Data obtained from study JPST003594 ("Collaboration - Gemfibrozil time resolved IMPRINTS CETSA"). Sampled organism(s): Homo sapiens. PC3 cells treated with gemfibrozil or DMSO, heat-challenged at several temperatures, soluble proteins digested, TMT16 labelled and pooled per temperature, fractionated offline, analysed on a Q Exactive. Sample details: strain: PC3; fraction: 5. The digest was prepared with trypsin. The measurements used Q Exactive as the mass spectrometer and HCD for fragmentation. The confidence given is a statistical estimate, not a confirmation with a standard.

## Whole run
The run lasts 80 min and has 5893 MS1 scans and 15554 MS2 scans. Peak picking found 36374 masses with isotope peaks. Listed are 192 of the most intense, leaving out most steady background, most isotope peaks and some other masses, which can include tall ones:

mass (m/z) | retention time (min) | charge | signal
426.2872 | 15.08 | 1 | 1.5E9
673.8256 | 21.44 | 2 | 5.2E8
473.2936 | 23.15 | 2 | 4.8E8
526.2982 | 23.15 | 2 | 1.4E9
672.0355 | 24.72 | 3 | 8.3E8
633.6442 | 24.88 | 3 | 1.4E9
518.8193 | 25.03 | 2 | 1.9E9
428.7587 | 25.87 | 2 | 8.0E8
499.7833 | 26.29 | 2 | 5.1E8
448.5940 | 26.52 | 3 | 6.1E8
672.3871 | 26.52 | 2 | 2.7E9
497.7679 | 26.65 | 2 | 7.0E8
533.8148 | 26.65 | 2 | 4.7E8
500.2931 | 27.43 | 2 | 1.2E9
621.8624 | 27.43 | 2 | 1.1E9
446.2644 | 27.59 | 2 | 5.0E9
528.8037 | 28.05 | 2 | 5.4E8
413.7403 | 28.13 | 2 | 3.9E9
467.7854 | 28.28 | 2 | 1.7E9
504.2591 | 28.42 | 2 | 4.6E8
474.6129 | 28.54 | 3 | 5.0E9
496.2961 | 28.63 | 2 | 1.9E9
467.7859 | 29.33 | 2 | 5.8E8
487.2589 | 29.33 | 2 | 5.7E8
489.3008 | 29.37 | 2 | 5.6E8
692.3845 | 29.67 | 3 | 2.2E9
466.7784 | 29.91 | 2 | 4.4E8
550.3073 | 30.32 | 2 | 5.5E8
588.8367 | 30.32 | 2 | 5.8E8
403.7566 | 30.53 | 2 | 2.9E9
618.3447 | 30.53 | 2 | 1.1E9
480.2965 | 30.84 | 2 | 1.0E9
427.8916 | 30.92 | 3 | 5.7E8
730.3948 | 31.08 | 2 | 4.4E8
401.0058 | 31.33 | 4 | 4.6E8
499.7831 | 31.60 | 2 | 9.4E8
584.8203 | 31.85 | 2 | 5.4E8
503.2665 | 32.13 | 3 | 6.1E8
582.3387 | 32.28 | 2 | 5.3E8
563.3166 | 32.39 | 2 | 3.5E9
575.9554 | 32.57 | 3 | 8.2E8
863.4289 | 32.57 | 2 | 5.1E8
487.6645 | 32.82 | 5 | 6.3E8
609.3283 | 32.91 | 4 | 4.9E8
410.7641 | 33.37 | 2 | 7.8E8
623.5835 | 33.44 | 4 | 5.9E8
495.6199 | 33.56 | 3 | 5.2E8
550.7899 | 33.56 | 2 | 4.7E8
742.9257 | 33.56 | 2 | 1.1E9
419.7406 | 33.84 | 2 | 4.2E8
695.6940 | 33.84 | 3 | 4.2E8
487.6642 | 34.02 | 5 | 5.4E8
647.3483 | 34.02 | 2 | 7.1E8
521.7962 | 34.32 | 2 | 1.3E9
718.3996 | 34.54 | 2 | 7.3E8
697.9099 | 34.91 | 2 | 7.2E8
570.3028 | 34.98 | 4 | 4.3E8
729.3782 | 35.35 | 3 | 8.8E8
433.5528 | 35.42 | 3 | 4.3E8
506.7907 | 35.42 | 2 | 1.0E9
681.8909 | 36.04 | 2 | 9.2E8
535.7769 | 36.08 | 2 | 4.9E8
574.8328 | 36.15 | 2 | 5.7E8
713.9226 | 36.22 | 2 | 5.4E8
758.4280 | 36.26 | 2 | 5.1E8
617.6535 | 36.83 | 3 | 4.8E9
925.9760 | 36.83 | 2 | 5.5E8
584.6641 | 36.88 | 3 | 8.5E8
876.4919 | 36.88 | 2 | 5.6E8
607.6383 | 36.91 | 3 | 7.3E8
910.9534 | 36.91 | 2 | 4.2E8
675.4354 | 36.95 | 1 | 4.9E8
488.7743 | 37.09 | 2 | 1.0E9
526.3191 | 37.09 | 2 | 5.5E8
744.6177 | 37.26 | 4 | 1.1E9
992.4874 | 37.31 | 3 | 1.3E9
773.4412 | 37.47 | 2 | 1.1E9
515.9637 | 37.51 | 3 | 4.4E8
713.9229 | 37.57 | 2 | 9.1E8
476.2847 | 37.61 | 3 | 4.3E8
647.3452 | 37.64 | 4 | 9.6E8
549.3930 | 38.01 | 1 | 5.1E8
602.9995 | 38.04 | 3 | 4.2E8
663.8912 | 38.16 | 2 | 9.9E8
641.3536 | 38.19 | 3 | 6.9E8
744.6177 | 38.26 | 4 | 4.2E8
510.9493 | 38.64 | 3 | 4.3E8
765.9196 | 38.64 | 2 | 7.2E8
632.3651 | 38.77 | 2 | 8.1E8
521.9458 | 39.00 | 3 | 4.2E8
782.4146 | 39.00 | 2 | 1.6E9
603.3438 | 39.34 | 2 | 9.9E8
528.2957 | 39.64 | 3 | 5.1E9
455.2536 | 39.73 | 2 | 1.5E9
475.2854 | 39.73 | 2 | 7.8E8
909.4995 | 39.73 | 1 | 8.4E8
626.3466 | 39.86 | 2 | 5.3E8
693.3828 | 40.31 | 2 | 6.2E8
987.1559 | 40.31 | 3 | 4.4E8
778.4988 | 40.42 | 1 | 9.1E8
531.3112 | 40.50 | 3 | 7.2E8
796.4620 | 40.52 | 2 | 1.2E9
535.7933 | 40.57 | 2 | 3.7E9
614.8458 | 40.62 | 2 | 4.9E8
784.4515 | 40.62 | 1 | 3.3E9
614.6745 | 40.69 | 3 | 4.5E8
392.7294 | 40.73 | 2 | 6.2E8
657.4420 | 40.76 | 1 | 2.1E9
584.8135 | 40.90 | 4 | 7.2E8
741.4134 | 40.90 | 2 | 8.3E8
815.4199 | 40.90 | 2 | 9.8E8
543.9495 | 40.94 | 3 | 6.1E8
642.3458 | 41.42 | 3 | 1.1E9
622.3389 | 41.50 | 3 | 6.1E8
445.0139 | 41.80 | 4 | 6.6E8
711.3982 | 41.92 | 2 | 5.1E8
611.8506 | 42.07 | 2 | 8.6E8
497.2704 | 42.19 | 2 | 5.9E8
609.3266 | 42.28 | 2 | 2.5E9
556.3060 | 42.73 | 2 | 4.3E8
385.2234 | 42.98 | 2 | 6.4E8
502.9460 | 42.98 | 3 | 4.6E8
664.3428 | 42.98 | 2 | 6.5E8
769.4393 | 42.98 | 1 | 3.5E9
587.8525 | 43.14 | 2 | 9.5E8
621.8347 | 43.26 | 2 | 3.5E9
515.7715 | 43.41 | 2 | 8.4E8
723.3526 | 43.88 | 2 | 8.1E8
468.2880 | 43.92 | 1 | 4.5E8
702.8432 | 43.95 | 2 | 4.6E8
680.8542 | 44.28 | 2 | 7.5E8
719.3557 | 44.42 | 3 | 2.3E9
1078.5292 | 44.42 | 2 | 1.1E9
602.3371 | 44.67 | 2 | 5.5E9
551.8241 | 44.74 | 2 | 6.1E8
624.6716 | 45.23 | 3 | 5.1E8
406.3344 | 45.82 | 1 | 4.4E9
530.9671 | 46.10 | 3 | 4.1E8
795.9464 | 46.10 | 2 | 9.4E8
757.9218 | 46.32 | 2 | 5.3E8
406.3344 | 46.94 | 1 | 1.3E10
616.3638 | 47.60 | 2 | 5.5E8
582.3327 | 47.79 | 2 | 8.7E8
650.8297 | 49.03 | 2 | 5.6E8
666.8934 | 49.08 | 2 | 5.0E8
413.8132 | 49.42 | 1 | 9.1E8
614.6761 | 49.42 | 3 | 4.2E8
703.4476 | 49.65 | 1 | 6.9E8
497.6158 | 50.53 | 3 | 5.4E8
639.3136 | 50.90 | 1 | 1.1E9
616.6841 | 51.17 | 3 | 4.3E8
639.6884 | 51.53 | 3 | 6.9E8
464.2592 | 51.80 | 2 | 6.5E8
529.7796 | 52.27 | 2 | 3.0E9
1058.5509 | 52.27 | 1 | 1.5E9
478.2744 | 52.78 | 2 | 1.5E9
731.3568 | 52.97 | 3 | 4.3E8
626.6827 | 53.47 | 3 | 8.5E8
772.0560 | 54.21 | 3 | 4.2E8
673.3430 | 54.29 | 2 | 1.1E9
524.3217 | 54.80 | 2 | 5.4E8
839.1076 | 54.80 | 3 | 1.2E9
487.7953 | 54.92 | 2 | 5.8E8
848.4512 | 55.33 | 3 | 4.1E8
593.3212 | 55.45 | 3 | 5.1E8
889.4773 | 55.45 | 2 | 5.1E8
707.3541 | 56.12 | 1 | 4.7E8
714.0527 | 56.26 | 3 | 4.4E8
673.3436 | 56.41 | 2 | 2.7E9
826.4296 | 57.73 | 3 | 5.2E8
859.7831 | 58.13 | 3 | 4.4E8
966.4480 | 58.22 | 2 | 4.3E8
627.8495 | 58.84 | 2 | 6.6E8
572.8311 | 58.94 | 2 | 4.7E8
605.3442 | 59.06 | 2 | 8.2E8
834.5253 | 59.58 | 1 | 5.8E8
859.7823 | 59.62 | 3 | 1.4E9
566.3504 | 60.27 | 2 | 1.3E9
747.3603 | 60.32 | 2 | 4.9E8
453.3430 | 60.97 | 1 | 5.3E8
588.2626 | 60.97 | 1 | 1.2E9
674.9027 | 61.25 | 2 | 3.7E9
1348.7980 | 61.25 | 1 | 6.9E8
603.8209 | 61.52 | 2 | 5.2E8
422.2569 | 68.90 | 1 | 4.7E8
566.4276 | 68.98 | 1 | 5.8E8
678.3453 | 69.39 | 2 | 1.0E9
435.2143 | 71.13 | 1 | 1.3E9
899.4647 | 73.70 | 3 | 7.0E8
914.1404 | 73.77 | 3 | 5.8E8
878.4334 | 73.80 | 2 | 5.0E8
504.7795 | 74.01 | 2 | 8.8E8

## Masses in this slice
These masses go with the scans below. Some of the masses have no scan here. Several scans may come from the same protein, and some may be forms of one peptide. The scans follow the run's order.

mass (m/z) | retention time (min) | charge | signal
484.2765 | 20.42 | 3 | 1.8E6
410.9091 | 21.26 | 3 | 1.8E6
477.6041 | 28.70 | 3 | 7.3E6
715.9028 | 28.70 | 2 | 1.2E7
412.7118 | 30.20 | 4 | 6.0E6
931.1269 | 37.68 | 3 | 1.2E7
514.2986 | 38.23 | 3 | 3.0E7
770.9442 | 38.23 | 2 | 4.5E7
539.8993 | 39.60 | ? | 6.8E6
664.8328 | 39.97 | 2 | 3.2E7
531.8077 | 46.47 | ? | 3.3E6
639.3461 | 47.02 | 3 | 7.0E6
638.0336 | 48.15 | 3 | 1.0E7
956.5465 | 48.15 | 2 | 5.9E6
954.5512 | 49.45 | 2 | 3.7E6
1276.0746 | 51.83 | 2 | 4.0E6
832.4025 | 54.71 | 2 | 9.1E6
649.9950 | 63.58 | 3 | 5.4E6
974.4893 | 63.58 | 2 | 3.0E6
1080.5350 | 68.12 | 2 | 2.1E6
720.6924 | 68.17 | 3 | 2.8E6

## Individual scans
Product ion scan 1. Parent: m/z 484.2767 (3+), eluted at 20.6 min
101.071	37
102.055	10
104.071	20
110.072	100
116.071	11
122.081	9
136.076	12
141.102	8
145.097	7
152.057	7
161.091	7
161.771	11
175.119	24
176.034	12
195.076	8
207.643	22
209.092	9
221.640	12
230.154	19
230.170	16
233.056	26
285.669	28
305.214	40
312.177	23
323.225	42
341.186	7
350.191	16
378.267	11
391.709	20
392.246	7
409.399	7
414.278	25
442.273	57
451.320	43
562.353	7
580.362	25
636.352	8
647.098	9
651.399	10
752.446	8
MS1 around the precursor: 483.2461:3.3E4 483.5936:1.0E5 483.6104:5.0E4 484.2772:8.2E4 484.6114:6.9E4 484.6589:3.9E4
Matched peaks: 451.320 [y1 +K(+304.21)]; 580.362 [y2 +E]; 651.399 [y3 +A]; 752.446 [y4 +T]; 442.273 [b1 +(+304.21)-H]; 221.640 [b1^2+]; 285.669 [b2^2+ +Q]; 350.191 [b3^2+ +E]; 562.353 [y2-H2O]; 341.186 [b3-H2O^2+]; 391.709 [b4-H2O^2+]; 414.278 [a1]; 101.071 [imm(Q)]; 102.055 [imm(E)]; 110.072 [imm(H)]; 305.214 [cleaved tag]
Sequences that fit:
1. (+304.21)-HQETAEK(+304.21) [99%]

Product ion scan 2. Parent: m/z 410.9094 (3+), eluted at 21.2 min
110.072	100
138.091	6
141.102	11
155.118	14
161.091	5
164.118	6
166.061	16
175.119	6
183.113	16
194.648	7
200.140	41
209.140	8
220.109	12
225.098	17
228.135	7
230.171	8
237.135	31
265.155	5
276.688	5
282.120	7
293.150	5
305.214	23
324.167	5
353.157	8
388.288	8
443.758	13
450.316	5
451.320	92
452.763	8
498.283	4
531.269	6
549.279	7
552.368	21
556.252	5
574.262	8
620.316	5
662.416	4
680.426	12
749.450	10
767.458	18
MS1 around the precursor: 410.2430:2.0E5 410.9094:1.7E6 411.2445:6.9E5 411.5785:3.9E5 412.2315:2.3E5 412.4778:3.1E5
Matched peaks: 451.320 [y1 +K(+304.21)]; 552.368 [y2 +T]; 276.688 [y2^2+]; 680.426 [y4 +GA]; 767.458 [y5 +S]; 452.763 [y6^2+ +H]; 228.135 [b2 +NL]; 662.416 [y4-H2O]; 749.450 [y5-H2O]; 443.758 [y6-H2O^2+]; 200.140 [a2]; 209.140 [int. VH-CO]; 225.098 [int. HS]; 237.135 [int. VH]; 282.120 [int. HSG]; 324.167 [int. VHS]; 353.157 [int. HSGA]; 110.072 [imm(H)]; 305.214 [cleaved tag]
Sequences that fit:
1. NLVHSGATK(+304.21) [99%]

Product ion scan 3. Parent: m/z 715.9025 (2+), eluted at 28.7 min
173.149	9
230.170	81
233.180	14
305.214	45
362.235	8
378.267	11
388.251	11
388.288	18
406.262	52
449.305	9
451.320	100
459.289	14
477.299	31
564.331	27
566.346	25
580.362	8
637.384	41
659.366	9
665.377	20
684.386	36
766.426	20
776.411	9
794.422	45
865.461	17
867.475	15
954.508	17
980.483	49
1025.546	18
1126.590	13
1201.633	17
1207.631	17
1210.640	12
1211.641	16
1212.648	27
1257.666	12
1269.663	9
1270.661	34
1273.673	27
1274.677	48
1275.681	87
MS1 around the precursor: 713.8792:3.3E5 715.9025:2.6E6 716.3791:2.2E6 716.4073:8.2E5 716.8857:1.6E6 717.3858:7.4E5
Matched peaks: 451.320 [y1 +K(+304.21)]; 566.346 [y2 +D]; 637.384 [y3 +A]; 766.426 [y4 +E]; 867.475 [y5 +T]; 954.508 [y6 +S]; 1025.546 [y7 +A]; 406.262 [b1 +(+304.21)-T]; 477.299 [b2 +A]; 564.331 [b3 +S]; 665.377 [b4 +T]; 794.422 [b5 +E]; 865.461 [b6 +A]; 980.483 [b7 +D]; 459.289 [b2-H2O]; 776.411 [b5-H2O]; 378.267 [a1]; 449.305 [a2]; 305.214 [cleaved tag]
Sequences that fit:
1. (+304.21)-TASTEADK(+304.21) [99%]

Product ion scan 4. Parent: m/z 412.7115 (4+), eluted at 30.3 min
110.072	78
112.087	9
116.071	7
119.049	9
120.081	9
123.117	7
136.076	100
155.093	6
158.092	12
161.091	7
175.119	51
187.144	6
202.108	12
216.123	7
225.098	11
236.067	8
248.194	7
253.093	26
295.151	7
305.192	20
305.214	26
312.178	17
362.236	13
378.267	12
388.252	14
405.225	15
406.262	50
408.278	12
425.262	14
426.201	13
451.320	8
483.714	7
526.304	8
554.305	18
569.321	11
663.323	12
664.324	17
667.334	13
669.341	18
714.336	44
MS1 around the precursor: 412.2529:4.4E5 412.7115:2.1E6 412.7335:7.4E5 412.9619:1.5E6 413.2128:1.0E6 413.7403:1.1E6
Matched peaks: 175.119 [y1 +R]; 312.178 [y2 +H]; 425.262 [y3 +L]; 554.305 [y4 +E]; 714.336 [y5 +C(+57.02)]; 426.201 [y6^2+ +H]; 483.714 [y7^2+ +N(+0.98)]; 406.262 [b1 +(+304.21)-T]; 569.321 [b2 +Y]; 158.092 [y1-NH3]; 295.151 [y2-NH3]; 378.267 [a1]; 225.098 [int. N(+0.98)H-CO]; 253.093 [int. N(+0.98)H]; 110.072 [imm(H)]; 112.087 [imm(R-NH3)]; 136.076 [imm(Y)]; 305.214 [cleaved tag]
Sequences that fit:
1. (+304.21)-TYLN(+0.98)HC(+57.02)ELHR [98%]

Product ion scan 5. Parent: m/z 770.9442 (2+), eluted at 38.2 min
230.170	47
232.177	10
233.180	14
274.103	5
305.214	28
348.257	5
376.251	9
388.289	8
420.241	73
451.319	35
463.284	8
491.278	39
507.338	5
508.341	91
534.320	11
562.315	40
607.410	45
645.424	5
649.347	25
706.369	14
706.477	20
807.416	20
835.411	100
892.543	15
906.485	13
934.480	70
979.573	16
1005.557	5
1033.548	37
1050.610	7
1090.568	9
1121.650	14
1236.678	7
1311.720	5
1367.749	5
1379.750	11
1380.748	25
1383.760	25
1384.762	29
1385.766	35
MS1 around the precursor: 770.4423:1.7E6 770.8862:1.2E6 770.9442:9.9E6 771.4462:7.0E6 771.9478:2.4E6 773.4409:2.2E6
Matched peaks: 451.319 [y1 +K(+304.21)]; 508.341 [y2 +G]; 607.410 [y3 +V]; 706.477 [y4 +V]; 892.543 [y6 +GE]; 979.573 [y7 +S]; 1050.610 [y8 +A]; 1121.650 [y9 +A]; 420.241 [b1 +(+304.21)-D]; 491.278 [b2 +A]; 562.315 [b3 +A]; 649.347 [b4 +S]; 706.369 [b5 +G]; 835.411 [b6 +E]; 934.480 [b7 +V]; 1033.548 [b8 +V]; 1090.568 [b9 +G]; 463.284 [a2]; 534.320 [a3]; 807.416 [a6]; 906.485 [a7]; 1005.557 [a8]; 274.103 [int. SGE]; 305.214 [cleaved tag]
Sequences that fit:
1. (+304.21)-DAASGEVVGK(+304.21) [99%]

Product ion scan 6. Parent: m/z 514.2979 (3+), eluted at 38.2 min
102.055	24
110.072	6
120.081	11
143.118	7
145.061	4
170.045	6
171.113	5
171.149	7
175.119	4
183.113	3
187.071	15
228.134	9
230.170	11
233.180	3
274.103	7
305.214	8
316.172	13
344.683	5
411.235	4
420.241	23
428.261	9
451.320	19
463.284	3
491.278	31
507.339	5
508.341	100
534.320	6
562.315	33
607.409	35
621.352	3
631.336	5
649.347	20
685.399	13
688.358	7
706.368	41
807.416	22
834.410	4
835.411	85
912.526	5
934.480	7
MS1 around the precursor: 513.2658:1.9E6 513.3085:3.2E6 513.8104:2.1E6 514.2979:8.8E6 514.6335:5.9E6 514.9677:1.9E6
The same neutral mass as scan 5, in a different charge state and at about the same time. The peaks in common include scan 5's b3, b4, b5, b6, b7, y1, y2 and y3.
Matched peaks: 451.320 [y1 +K(+304.21)]; 508.341 [y2 +G]; 607.409 [y3 +V]; 420.241 [b1 +(+304.21)-D]; 491.278 [b2 +A]; 562.315 [b3 +A]; 649.347 [b4 +S]; 706.368 [b5 +G]; 835.411 [b6 +E]; 934.480 [b7 +V]; 631.336 [b4-H2O]; 688.358 [b5-H2O]; 463.284 [a2]; 534.320 [a3]; 621.352 [a4]; 807.416 [a6]; 145.061 [int. SG]; 187.071 [int. GE]; 274.103 [int. SGE]; 102.055 [imm(E)]; 305.214 [cleaved tag]
Sequences that fit:
1. (+304.21)-DAASGEVVGK(+304.21) [99%]

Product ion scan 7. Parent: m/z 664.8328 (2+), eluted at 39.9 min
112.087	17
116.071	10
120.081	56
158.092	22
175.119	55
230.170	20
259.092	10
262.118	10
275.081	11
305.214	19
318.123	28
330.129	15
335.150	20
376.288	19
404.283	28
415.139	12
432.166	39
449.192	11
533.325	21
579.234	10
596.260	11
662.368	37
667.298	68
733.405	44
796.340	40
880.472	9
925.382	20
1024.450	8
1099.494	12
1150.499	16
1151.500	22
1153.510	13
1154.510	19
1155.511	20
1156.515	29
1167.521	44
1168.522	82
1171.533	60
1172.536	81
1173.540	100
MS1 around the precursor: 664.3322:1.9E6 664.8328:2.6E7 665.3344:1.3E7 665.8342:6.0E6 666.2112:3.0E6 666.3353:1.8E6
Matched peaks: 175.119 [y1 +R]; 335.150 [y2 +C(+57.02)]; 449.192 [y3 +N]; 596.260 [y4 +F]; 667.298 [y5 +A]; 796.340 [y6 +E]; 925.382 [y7 +E]; 404.283 [b1 +(+304.21)-V]; 533.325 [b2 +E]; 662.368 [b3 +E]; 733.405 [b4 +A]; 880.472 [b5 +F]; 158.092 [y1-NH3]; 318.123 [y2-NH3]; 432.166 [y3-NH3]; 579.234 [y4-NH3]; 376.288 [a1]; 259.092 [int. EE]; 262.118 [int. FN]; 275.081 [int. NC(+57.02)]; 330.129 [int. EEA]; 112.087 [imm(R-NH3)]; 120.081 [imm(F)]; 305.214 [cleaved tag]
Sequences that fit:
1. (+304.21)-VEEAFNC(+57.02)R [99%]

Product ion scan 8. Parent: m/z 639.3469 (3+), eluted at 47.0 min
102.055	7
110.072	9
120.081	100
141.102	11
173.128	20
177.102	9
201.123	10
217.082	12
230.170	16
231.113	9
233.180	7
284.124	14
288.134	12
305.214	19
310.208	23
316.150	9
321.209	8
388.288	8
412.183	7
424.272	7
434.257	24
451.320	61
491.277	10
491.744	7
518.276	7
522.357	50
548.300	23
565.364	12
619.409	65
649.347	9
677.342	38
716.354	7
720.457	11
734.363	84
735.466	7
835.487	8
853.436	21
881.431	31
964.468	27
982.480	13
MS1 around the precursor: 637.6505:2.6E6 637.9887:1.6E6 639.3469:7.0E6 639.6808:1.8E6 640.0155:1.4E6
Matched peaks: 451.320 [y1 +K(+304.21)]; 522.357 [y2 +A]; 619.409 [y3 +P]; 310.208 [y3^2+]; 720.457 [y4 +T]; 835.487 [y5 +D]; 434.257 [b1 +(+304.21)-E]; 491.277 [b2 +G]; 548.300 [b3 +G]; 677.342 [b4 +E]; 734.363 [b5 +G]; 881.431 [b6 +F]; 982.480 [b7 +T]; 716.354 [b5-H2O]; 964.468 [b7-H2O]; 649.347 [a4]; 853.436 [a6]; 173.128 [int. TV-CO]; 201.123 [int. TV]; 217.082 [int. DT]; 316.150 [int. TVD]; 102.055 [imm(E)]; 120.081 [imm(F)]; 305.214 [cleaved tag]
Sequences that fit:
1. (+304.21)-EGGEGFTVDTPAK(+304.21) [99%]

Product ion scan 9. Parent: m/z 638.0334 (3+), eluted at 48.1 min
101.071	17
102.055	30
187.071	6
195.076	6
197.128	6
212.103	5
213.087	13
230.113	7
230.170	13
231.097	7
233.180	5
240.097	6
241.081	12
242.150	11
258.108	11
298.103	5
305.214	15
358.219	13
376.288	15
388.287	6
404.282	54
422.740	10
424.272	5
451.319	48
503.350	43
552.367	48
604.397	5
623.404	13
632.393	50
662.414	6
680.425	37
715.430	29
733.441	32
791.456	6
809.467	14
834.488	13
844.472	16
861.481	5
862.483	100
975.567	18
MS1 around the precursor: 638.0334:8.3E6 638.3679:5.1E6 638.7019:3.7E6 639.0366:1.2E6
Matched peaks: 451.319 [y1 +K(+304.21)]; 552.367 [y2 +T]; 623.404 [y3 +A]; 680.425 [y4 +G]; 809.467 [y5 +E]; 404.282 [b1 +(+304.21)-V]; 503.350 [b2 +V]; 632.393 [b3 +E]; 733.441 [b4 +T]; 862.483 [b5 +E]; 975.567 [b6 +L]; 662.414 [y4-H2O]; 791.456 [y5-H2O]; 715.430 [b4-H2O]; 844.472 [b5-H2O]; 376.288 [a1]; 604.397 [a3]; 834.488 [a5]; 187.071 [int. EG]; 212.103 [int. GAT-H2O]; 213.087 [int. ET-H2O]; 230.113 [int. GAT]; 231.097 [int. ET]; 240.097 [int. QE-H2O]; 242.150 [int. LQ]; 258.108 [int. QE]; 101.071 [imm(Q)]; 102.055 [imm(E)]; 305.214 [cleaved tag]
Sequences that fit:
1. (+304.21)-VVETELQEGATK(+304.21) [99%]

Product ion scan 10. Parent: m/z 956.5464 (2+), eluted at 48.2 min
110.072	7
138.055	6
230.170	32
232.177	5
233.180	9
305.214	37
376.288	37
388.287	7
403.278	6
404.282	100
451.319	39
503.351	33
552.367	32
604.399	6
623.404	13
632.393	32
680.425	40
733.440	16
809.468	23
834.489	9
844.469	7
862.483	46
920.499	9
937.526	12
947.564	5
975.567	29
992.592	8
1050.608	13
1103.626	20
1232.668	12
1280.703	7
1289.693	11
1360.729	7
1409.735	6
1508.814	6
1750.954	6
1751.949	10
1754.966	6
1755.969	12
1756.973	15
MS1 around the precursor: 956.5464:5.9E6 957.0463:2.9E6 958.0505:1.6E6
Same neutral mass as scan 9, at another charge and at about the same time. The peaks in common include that scan's b4, b5, b6, y1, y2, y3, y4 and y5.
Matched peaks: 451.319 [y1 +K(+304.21)]; 552.367 [y2 +T]; 623.404 [y3 +A]; 680.425 [y4 +G]; 809.468 [y5 +E]; 937.526 [y6 +Q]; 1050.608 [y7 +L]; 1280.703 [y9 +TE]; 1409.735 [y10 +E]; 1508.814 [y11 +V]; 404.282 [b1 +(+304.21)-V]; 503.351 [b2 +V]; 632.393 [b3 +E]; 733.440 [b4 +T]; 862.483 [b5 +E]; 975.567 [b6 +L]; 1103.626 [b7 +Q]; 1232.668 [b8 +E]; 1289.693 [b9 +G]; 1360.729 [b10 +A]; 920.499 [y6-NH3]; 844.469 [b5-H2O]; 376.288 [a1]; 604.399 [a3]; 834.489 [a5]; 305.214 [cleaved tag]
Sequences that fit:
1. (+304.21)-VVETELQEGATK(+304.21) [99%]

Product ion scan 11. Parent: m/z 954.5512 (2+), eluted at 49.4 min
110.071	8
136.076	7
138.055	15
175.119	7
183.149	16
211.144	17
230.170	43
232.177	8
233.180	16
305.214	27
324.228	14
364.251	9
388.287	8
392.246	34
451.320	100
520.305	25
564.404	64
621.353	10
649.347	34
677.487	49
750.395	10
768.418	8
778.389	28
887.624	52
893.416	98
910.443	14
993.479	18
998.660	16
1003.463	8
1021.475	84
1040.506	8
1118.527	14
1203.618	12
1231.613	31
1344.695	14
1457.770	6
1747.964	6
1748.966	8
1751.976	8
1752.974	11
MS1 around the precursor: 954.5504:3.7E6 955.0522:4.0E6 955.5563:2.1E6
Matched peaks: 451.320 [y1 +K(+304.21)]; 564.404 [y2 +I]; 677.487 [y3 +I]; 887.624 [y5 +PI]; 392.246 [b1 +(+304.21)-S]; 520.305 [b2 +Q]; 649.347 [b3 +E]; 778.389 [b4 +E]; 893.416 [b5 +D]; 1021.475 [b6 +Q]; 1118.527 [b7 +P]; 1231.613 [b8 +I]; 1344.695 [b9 +I]; 1457.770 [b10 +I]; 998.660 [y6-NH3]; 1003.463 [b6-H2O]; 364.251 [a1]; 621.353 [a3]; 750.395 [a4]; 993.479 [a6]; 1203.618 [a8]; 183.149 [int. PI-CO]; 211.144 [int. PI]; 324.228 [int. PII]; 305.214 [cleaved tag]
Sequences that fit:
1. (+304.21)-SQEEDQPIIIK(+304.21) [99%]

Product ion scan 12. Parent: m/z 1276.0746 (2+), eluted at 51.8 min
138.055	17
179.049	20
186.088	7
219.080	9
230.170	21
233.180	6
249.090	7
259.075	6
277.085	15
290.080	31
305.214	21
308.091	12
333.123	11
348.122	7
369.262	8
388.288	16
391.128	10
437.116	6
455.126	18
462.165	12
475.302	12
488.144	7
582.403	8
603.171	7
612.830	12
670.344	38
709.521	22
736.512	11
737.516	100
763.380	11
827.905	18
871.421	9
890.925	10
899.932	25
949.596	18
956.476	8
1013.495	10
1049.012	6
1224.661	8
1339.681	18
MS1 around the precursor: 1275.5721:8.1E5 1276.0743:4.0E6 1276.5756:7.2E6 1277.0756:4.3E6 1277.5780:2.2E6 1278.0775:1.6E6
Matched peaks: 179.049 [y1 +C(+57.02)]; 308.091 [y2 +E]; 455.126 [y3 +M(+15.99)]; 737.516 [b1 +(+304.21)-K(+304.21)]; 949.596 [b3 +PD]; 1224.661 [b5 +C(+57.02)D]; 1339.681 [b6 +D]; 827.905 [b8^2+ +WE]; 871.421 [b9^2+ +S]; 899.932 [b10^2+ +G]; 956.476 [b11^2+ +L]; 1013.495 [b12^2+ +N]; 1049.012 [b13^2+ +A]; 290.080 [y2-H2O]; 391.128 [y3-CH4SO]; 437.116 [y3-H2O]; 462.165 [y4-CH4SO]; 890.925 [b10-H2O^2+]; 709.521 [a1]; 186.088 [int. NA]; 219.080 [int. AM(+15.99)]; 249.090 [int. M(+15.99)E-CO]; 259.075 [int. M(+15.99)E-H2O]; 277.085 [int. M(+15.99)E]; 333.123 [int. NAM(+15.99)]; 348.122 [int. AM(+15.99)E]; 488.144 [int. PDC(+57.02)D]; 603.171 [int. PDC(+57.02)DD]; 305.214 [cleaved tag]
Sequences that fit:
1. (+304.21)-K(+304.21)PDC(+57.02)DDWESGLNAM(+15.99)EC(+57.02) [99%]

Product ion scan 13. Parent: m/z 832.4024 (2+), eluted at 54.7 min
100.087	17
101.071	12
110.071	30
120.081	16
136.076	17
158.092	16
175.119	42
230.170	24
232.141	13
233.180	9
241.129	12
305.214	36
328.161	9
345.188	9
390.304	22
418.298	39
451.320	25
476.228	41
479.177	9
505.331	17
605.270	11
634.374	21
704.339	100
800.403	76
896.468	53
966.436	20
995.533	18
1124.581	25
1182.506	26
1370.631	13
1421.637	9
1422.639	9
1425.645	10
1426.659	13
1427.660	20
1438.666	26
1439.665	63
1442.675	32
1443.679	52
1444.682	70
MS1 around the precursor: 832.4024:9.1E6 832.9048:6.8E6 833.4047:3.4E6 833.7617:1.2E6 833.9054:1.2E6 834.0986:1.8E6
Matched peaks: 175.119 [y1 +R]; 418.298 [b1 +(+304.21)-L]; 505.331 [b2 +S]; 634.374 [b3 +E]; 896.468 [b5 +FD]; 995.533 [b6 +V]; 1124.581 [b7 +E]; 158.092 [y1-NH3]; 476.228 [y4-CH4SO]; 605.270 [y5-CH4SO]; 704.339 [y6-CH4SO]; 966.436 [y8-CH4SO]; 1182.506 [y10-CH4SO]; 390.304 [a1]; 800.403 [precursor-CH4SO^2+]; 479.177 [int. SEFD]; 120.081 [imm(F)]; 305.214 [cleaved tag]
Sequences that fit:
1. (+304.21)-LSEFDVEM(+15.99)SMR [70%]
2. (+304.21)-LSEFDVEMSM(+15.99)R [30%]
Localization is not certain.

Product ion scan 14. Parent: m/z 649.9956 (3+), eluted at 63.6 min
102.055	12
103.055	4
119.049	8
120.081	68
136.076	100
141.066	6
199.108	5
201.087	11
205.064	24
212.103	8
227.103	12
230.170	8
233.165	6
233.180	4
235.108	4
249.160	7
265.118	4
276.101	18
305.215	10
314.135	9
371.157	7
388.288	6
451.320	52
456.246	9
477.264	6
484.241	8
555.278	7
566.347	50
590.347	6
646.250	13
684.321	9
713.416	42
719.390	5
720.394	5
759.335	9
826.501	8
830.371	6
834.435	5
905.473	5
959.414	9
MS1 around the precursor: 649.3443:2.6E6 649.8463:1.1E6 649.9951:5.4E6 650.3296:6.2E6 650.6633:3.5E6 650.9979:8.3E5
Matched peaks: 451.320 [y1 +K(+304.21)]; 566.347 [y2 +D]; 713.416 [y3 +F]; 826.501 [y4 +L]; 205.064 [b2 +M(+15.99)G]; 276.101 [b3 +A]; 646.250 [b7]; 759.335 [b8 +L]; 830.371 [b9 +A]; 959.414 [b10 +E]; 141.066 [b2-CH4SO]; 212.103 [b3-CH4SO]; 199.108 [int. PE-CO]; 201.087 [int. AE]; 227.103 [int. PE]; 314.135 [int. PES]; 371.157 [int. PESG]; 484.241 [int. PESGL]; 555.278 [int. PESGLA]; 102.055 [imm(E)]; 120.081 [imm(F)]; 136.076 [imm(Y)]; 305.215 [cleaved tag]
Sequences that fit:
1. M(+15.99)GAPESGLAEYLFDK(+304.21) [99%]

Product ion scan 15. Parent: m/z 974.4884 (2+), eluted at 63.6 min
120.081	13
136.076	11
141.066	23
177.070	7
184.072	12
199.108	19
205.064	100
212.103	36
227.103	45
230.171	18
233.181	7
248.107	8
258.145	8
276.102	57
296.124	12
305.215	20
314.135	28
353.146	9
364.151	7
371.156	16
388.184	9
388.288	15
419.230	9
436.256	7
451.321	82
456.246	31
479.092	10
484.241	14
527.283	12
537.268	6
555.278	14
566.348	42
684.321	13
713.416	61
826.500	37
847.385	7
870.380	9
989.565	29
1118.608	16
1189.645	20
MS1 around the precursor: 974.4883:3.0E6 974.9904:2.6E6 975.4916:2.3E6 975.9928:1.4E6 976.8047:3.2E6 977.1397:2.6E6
Same neutral mass as scan 14, in a different charge state and at about the same time. Recurring here: scan 14's b2, b3, y1, y2, y3 and y4.
Matched peaks: 451.321 [y1 +K(+304.21)]; 566.348 [y2 +D]; 713.416 [y3 +F]; 826.500 [y4 +L]; 989.565 [y5 +Y]; 1118.608 [y6 +E]; 1189.645 [y7 +A]; 205.064 [b2 +M(+15.99)G]; 276.102 [b3 +A]; 141.066 [b2-CH4SO]; 212.103 [b3-CH4SO]; 177.070 [a2]; 248.107 [a3]; 199.108 [int. PE-CO]; 227.103 [int. PE]; 258.145 [int. SGL]; 296.124 [int. PES-H2O]; 314.135 [int. PES]; 364.151 [int. AEY]; 371.156 [int. PESG]; 484.241 [int. PESGL]; 555.278 [int. PESGLA]; 120.081 [imm(F)]; 136.076 [imm(Y)]; 305.215 [cleaved tag]
Sequences that fit:
1. M(+15.99)GAPESGLAEYLFDK(+304.21) [99%]

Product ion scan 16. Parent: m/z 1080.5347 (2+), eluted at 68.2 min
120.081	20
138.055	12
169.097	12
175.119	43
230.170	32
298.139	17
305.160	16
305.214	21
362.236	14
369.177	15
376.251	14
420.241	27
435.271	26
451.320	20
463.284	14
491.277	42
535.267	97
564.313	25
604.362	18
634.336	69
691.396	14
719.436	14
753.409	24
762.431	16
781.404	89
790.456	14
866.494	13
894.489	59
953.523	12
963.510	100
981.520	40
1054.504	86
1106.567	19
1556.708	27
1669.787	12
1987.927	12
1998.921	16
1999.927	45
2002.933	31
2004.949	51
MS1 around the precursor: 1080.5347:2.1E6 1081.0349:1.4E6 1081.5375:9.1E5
Matched peaks: 175.119 [y1 +R]; 435.271 [y3 +IF]; 564.313 [y4 +E]; 1054.504 [y8]; 1556.708 [y13]; 1669.787 [y14 +I]; 362.236 [b1 +(+304.21)-G]; 491.277 [b2 +E]; 604.362 [b3 +I]; 691.396 [b4 +S]; 762.431 [b5 +A]; 1106.567 [b8 +TQD]; 305.160 [y2-NH3]; 463.284 [a2]; 120.081 [imm(F)]; 305.214 [cleaved tag]
Sequences that fit:
1. (+304.21)-GEISATQDVMMEEIFR [99%]

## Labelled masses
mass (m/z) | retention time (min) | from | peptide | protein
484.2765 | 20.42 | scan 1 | (+304.21)-HQETAEK(+304.21) | FSTL1
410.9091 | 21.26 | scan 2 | NLVHSGATK(+304.21) | BLMH
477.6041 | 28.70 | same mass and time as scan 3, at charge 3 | (+304.21)-TASTEADK(+304.21) | THOP1
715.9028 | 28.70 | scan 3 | (+304.21)-TASTEADK(+304.21) | THOP1
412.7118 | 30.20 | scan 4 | (+304.21)-TYLN(+0.98)HC(+57.02)ELHR | FSTL1
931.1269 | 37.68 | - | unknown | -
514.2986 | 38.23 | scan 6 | (+304.21)-DAASGEVVGK(+304.21) | THOP1
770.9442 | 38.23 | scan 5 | (+304.21)-DAASGEVVGK(+304.21) | THOP1
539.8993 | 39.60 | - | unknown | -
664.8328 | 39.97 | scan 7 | (+304.21)-VEEAFNC(+57.02)R | THOP1
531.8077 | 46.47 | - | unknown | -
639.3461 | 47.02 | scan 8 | (+304.21)-EGGEGFTVDTPAK(+304.21) | BOD1L1
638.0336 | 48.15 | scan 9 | (+304.21)-VVETELQEGATK(+304.21) | BOD1L1
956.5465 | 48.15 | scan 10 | (+304.21)-VVETELQEGATK(+304.21) | BOD1L1
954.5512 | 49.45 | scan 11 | (+304.21)-SQEEDQPIIIK(+304.21) | BOD1L1
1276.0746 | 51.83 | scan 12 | (+304.21)-K(+304.21)PDC(+57.02)DDWESGLNAM(+15.99)EC(+57.02) | FTH1
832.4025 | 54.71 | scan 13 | (+304.21)-LSEFDVEM(+15.99)SMR (site uncertain) | THOP1
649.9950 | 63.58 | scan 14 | M(+15.99)GAPESGLAEYLFDK(+304.21) | FTH1
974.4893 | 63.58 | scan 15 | M(+15.99)GAPESGLAEYLFDK(+304.21) | FTH1
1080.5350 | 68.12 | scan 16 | (+304.21)-GEISATQDVMMEEIFR | BLMH
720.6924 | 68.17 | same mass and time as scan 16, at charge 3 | (+304.21)-GEISATQDVMMEEIFR | BLMH

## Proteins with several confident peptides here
- Scans 1 and 4: 2 peptides of Follistatin-related protein 1 (FSTL1, Q12841). These scans cover residues 72-81 and 293-299 of its 308 residues.
- Scans 2 and 16: 2 peptides of Bleomycin hydrolase (BLMH, Q13867). These scans cover residues 194-218 of its 455 residues.
- Scans 3, 5, 6, 7 and 13: 4 peptides of Thimet oligopeptidase (THOP1, P52888). These scans cover residues 96-103, 105-115, 240-247 and 401-410 of its 689 residues.
- Scans 8, 9, 10 and 11: 3 peptides of Biorientation of chromosomes in cell division protein 1-like 1 (BOD1L1, Q8NFC6). These scans cover residues 923-934, 1345-1357 and 2862-2872 of its 3051 residues.
- Scans 12, 14 and 15: 2 peptides of Ferritin heavy chain (FTH1, P02794). These scans cover residues 88-103 and 159-173 of its 183 residues.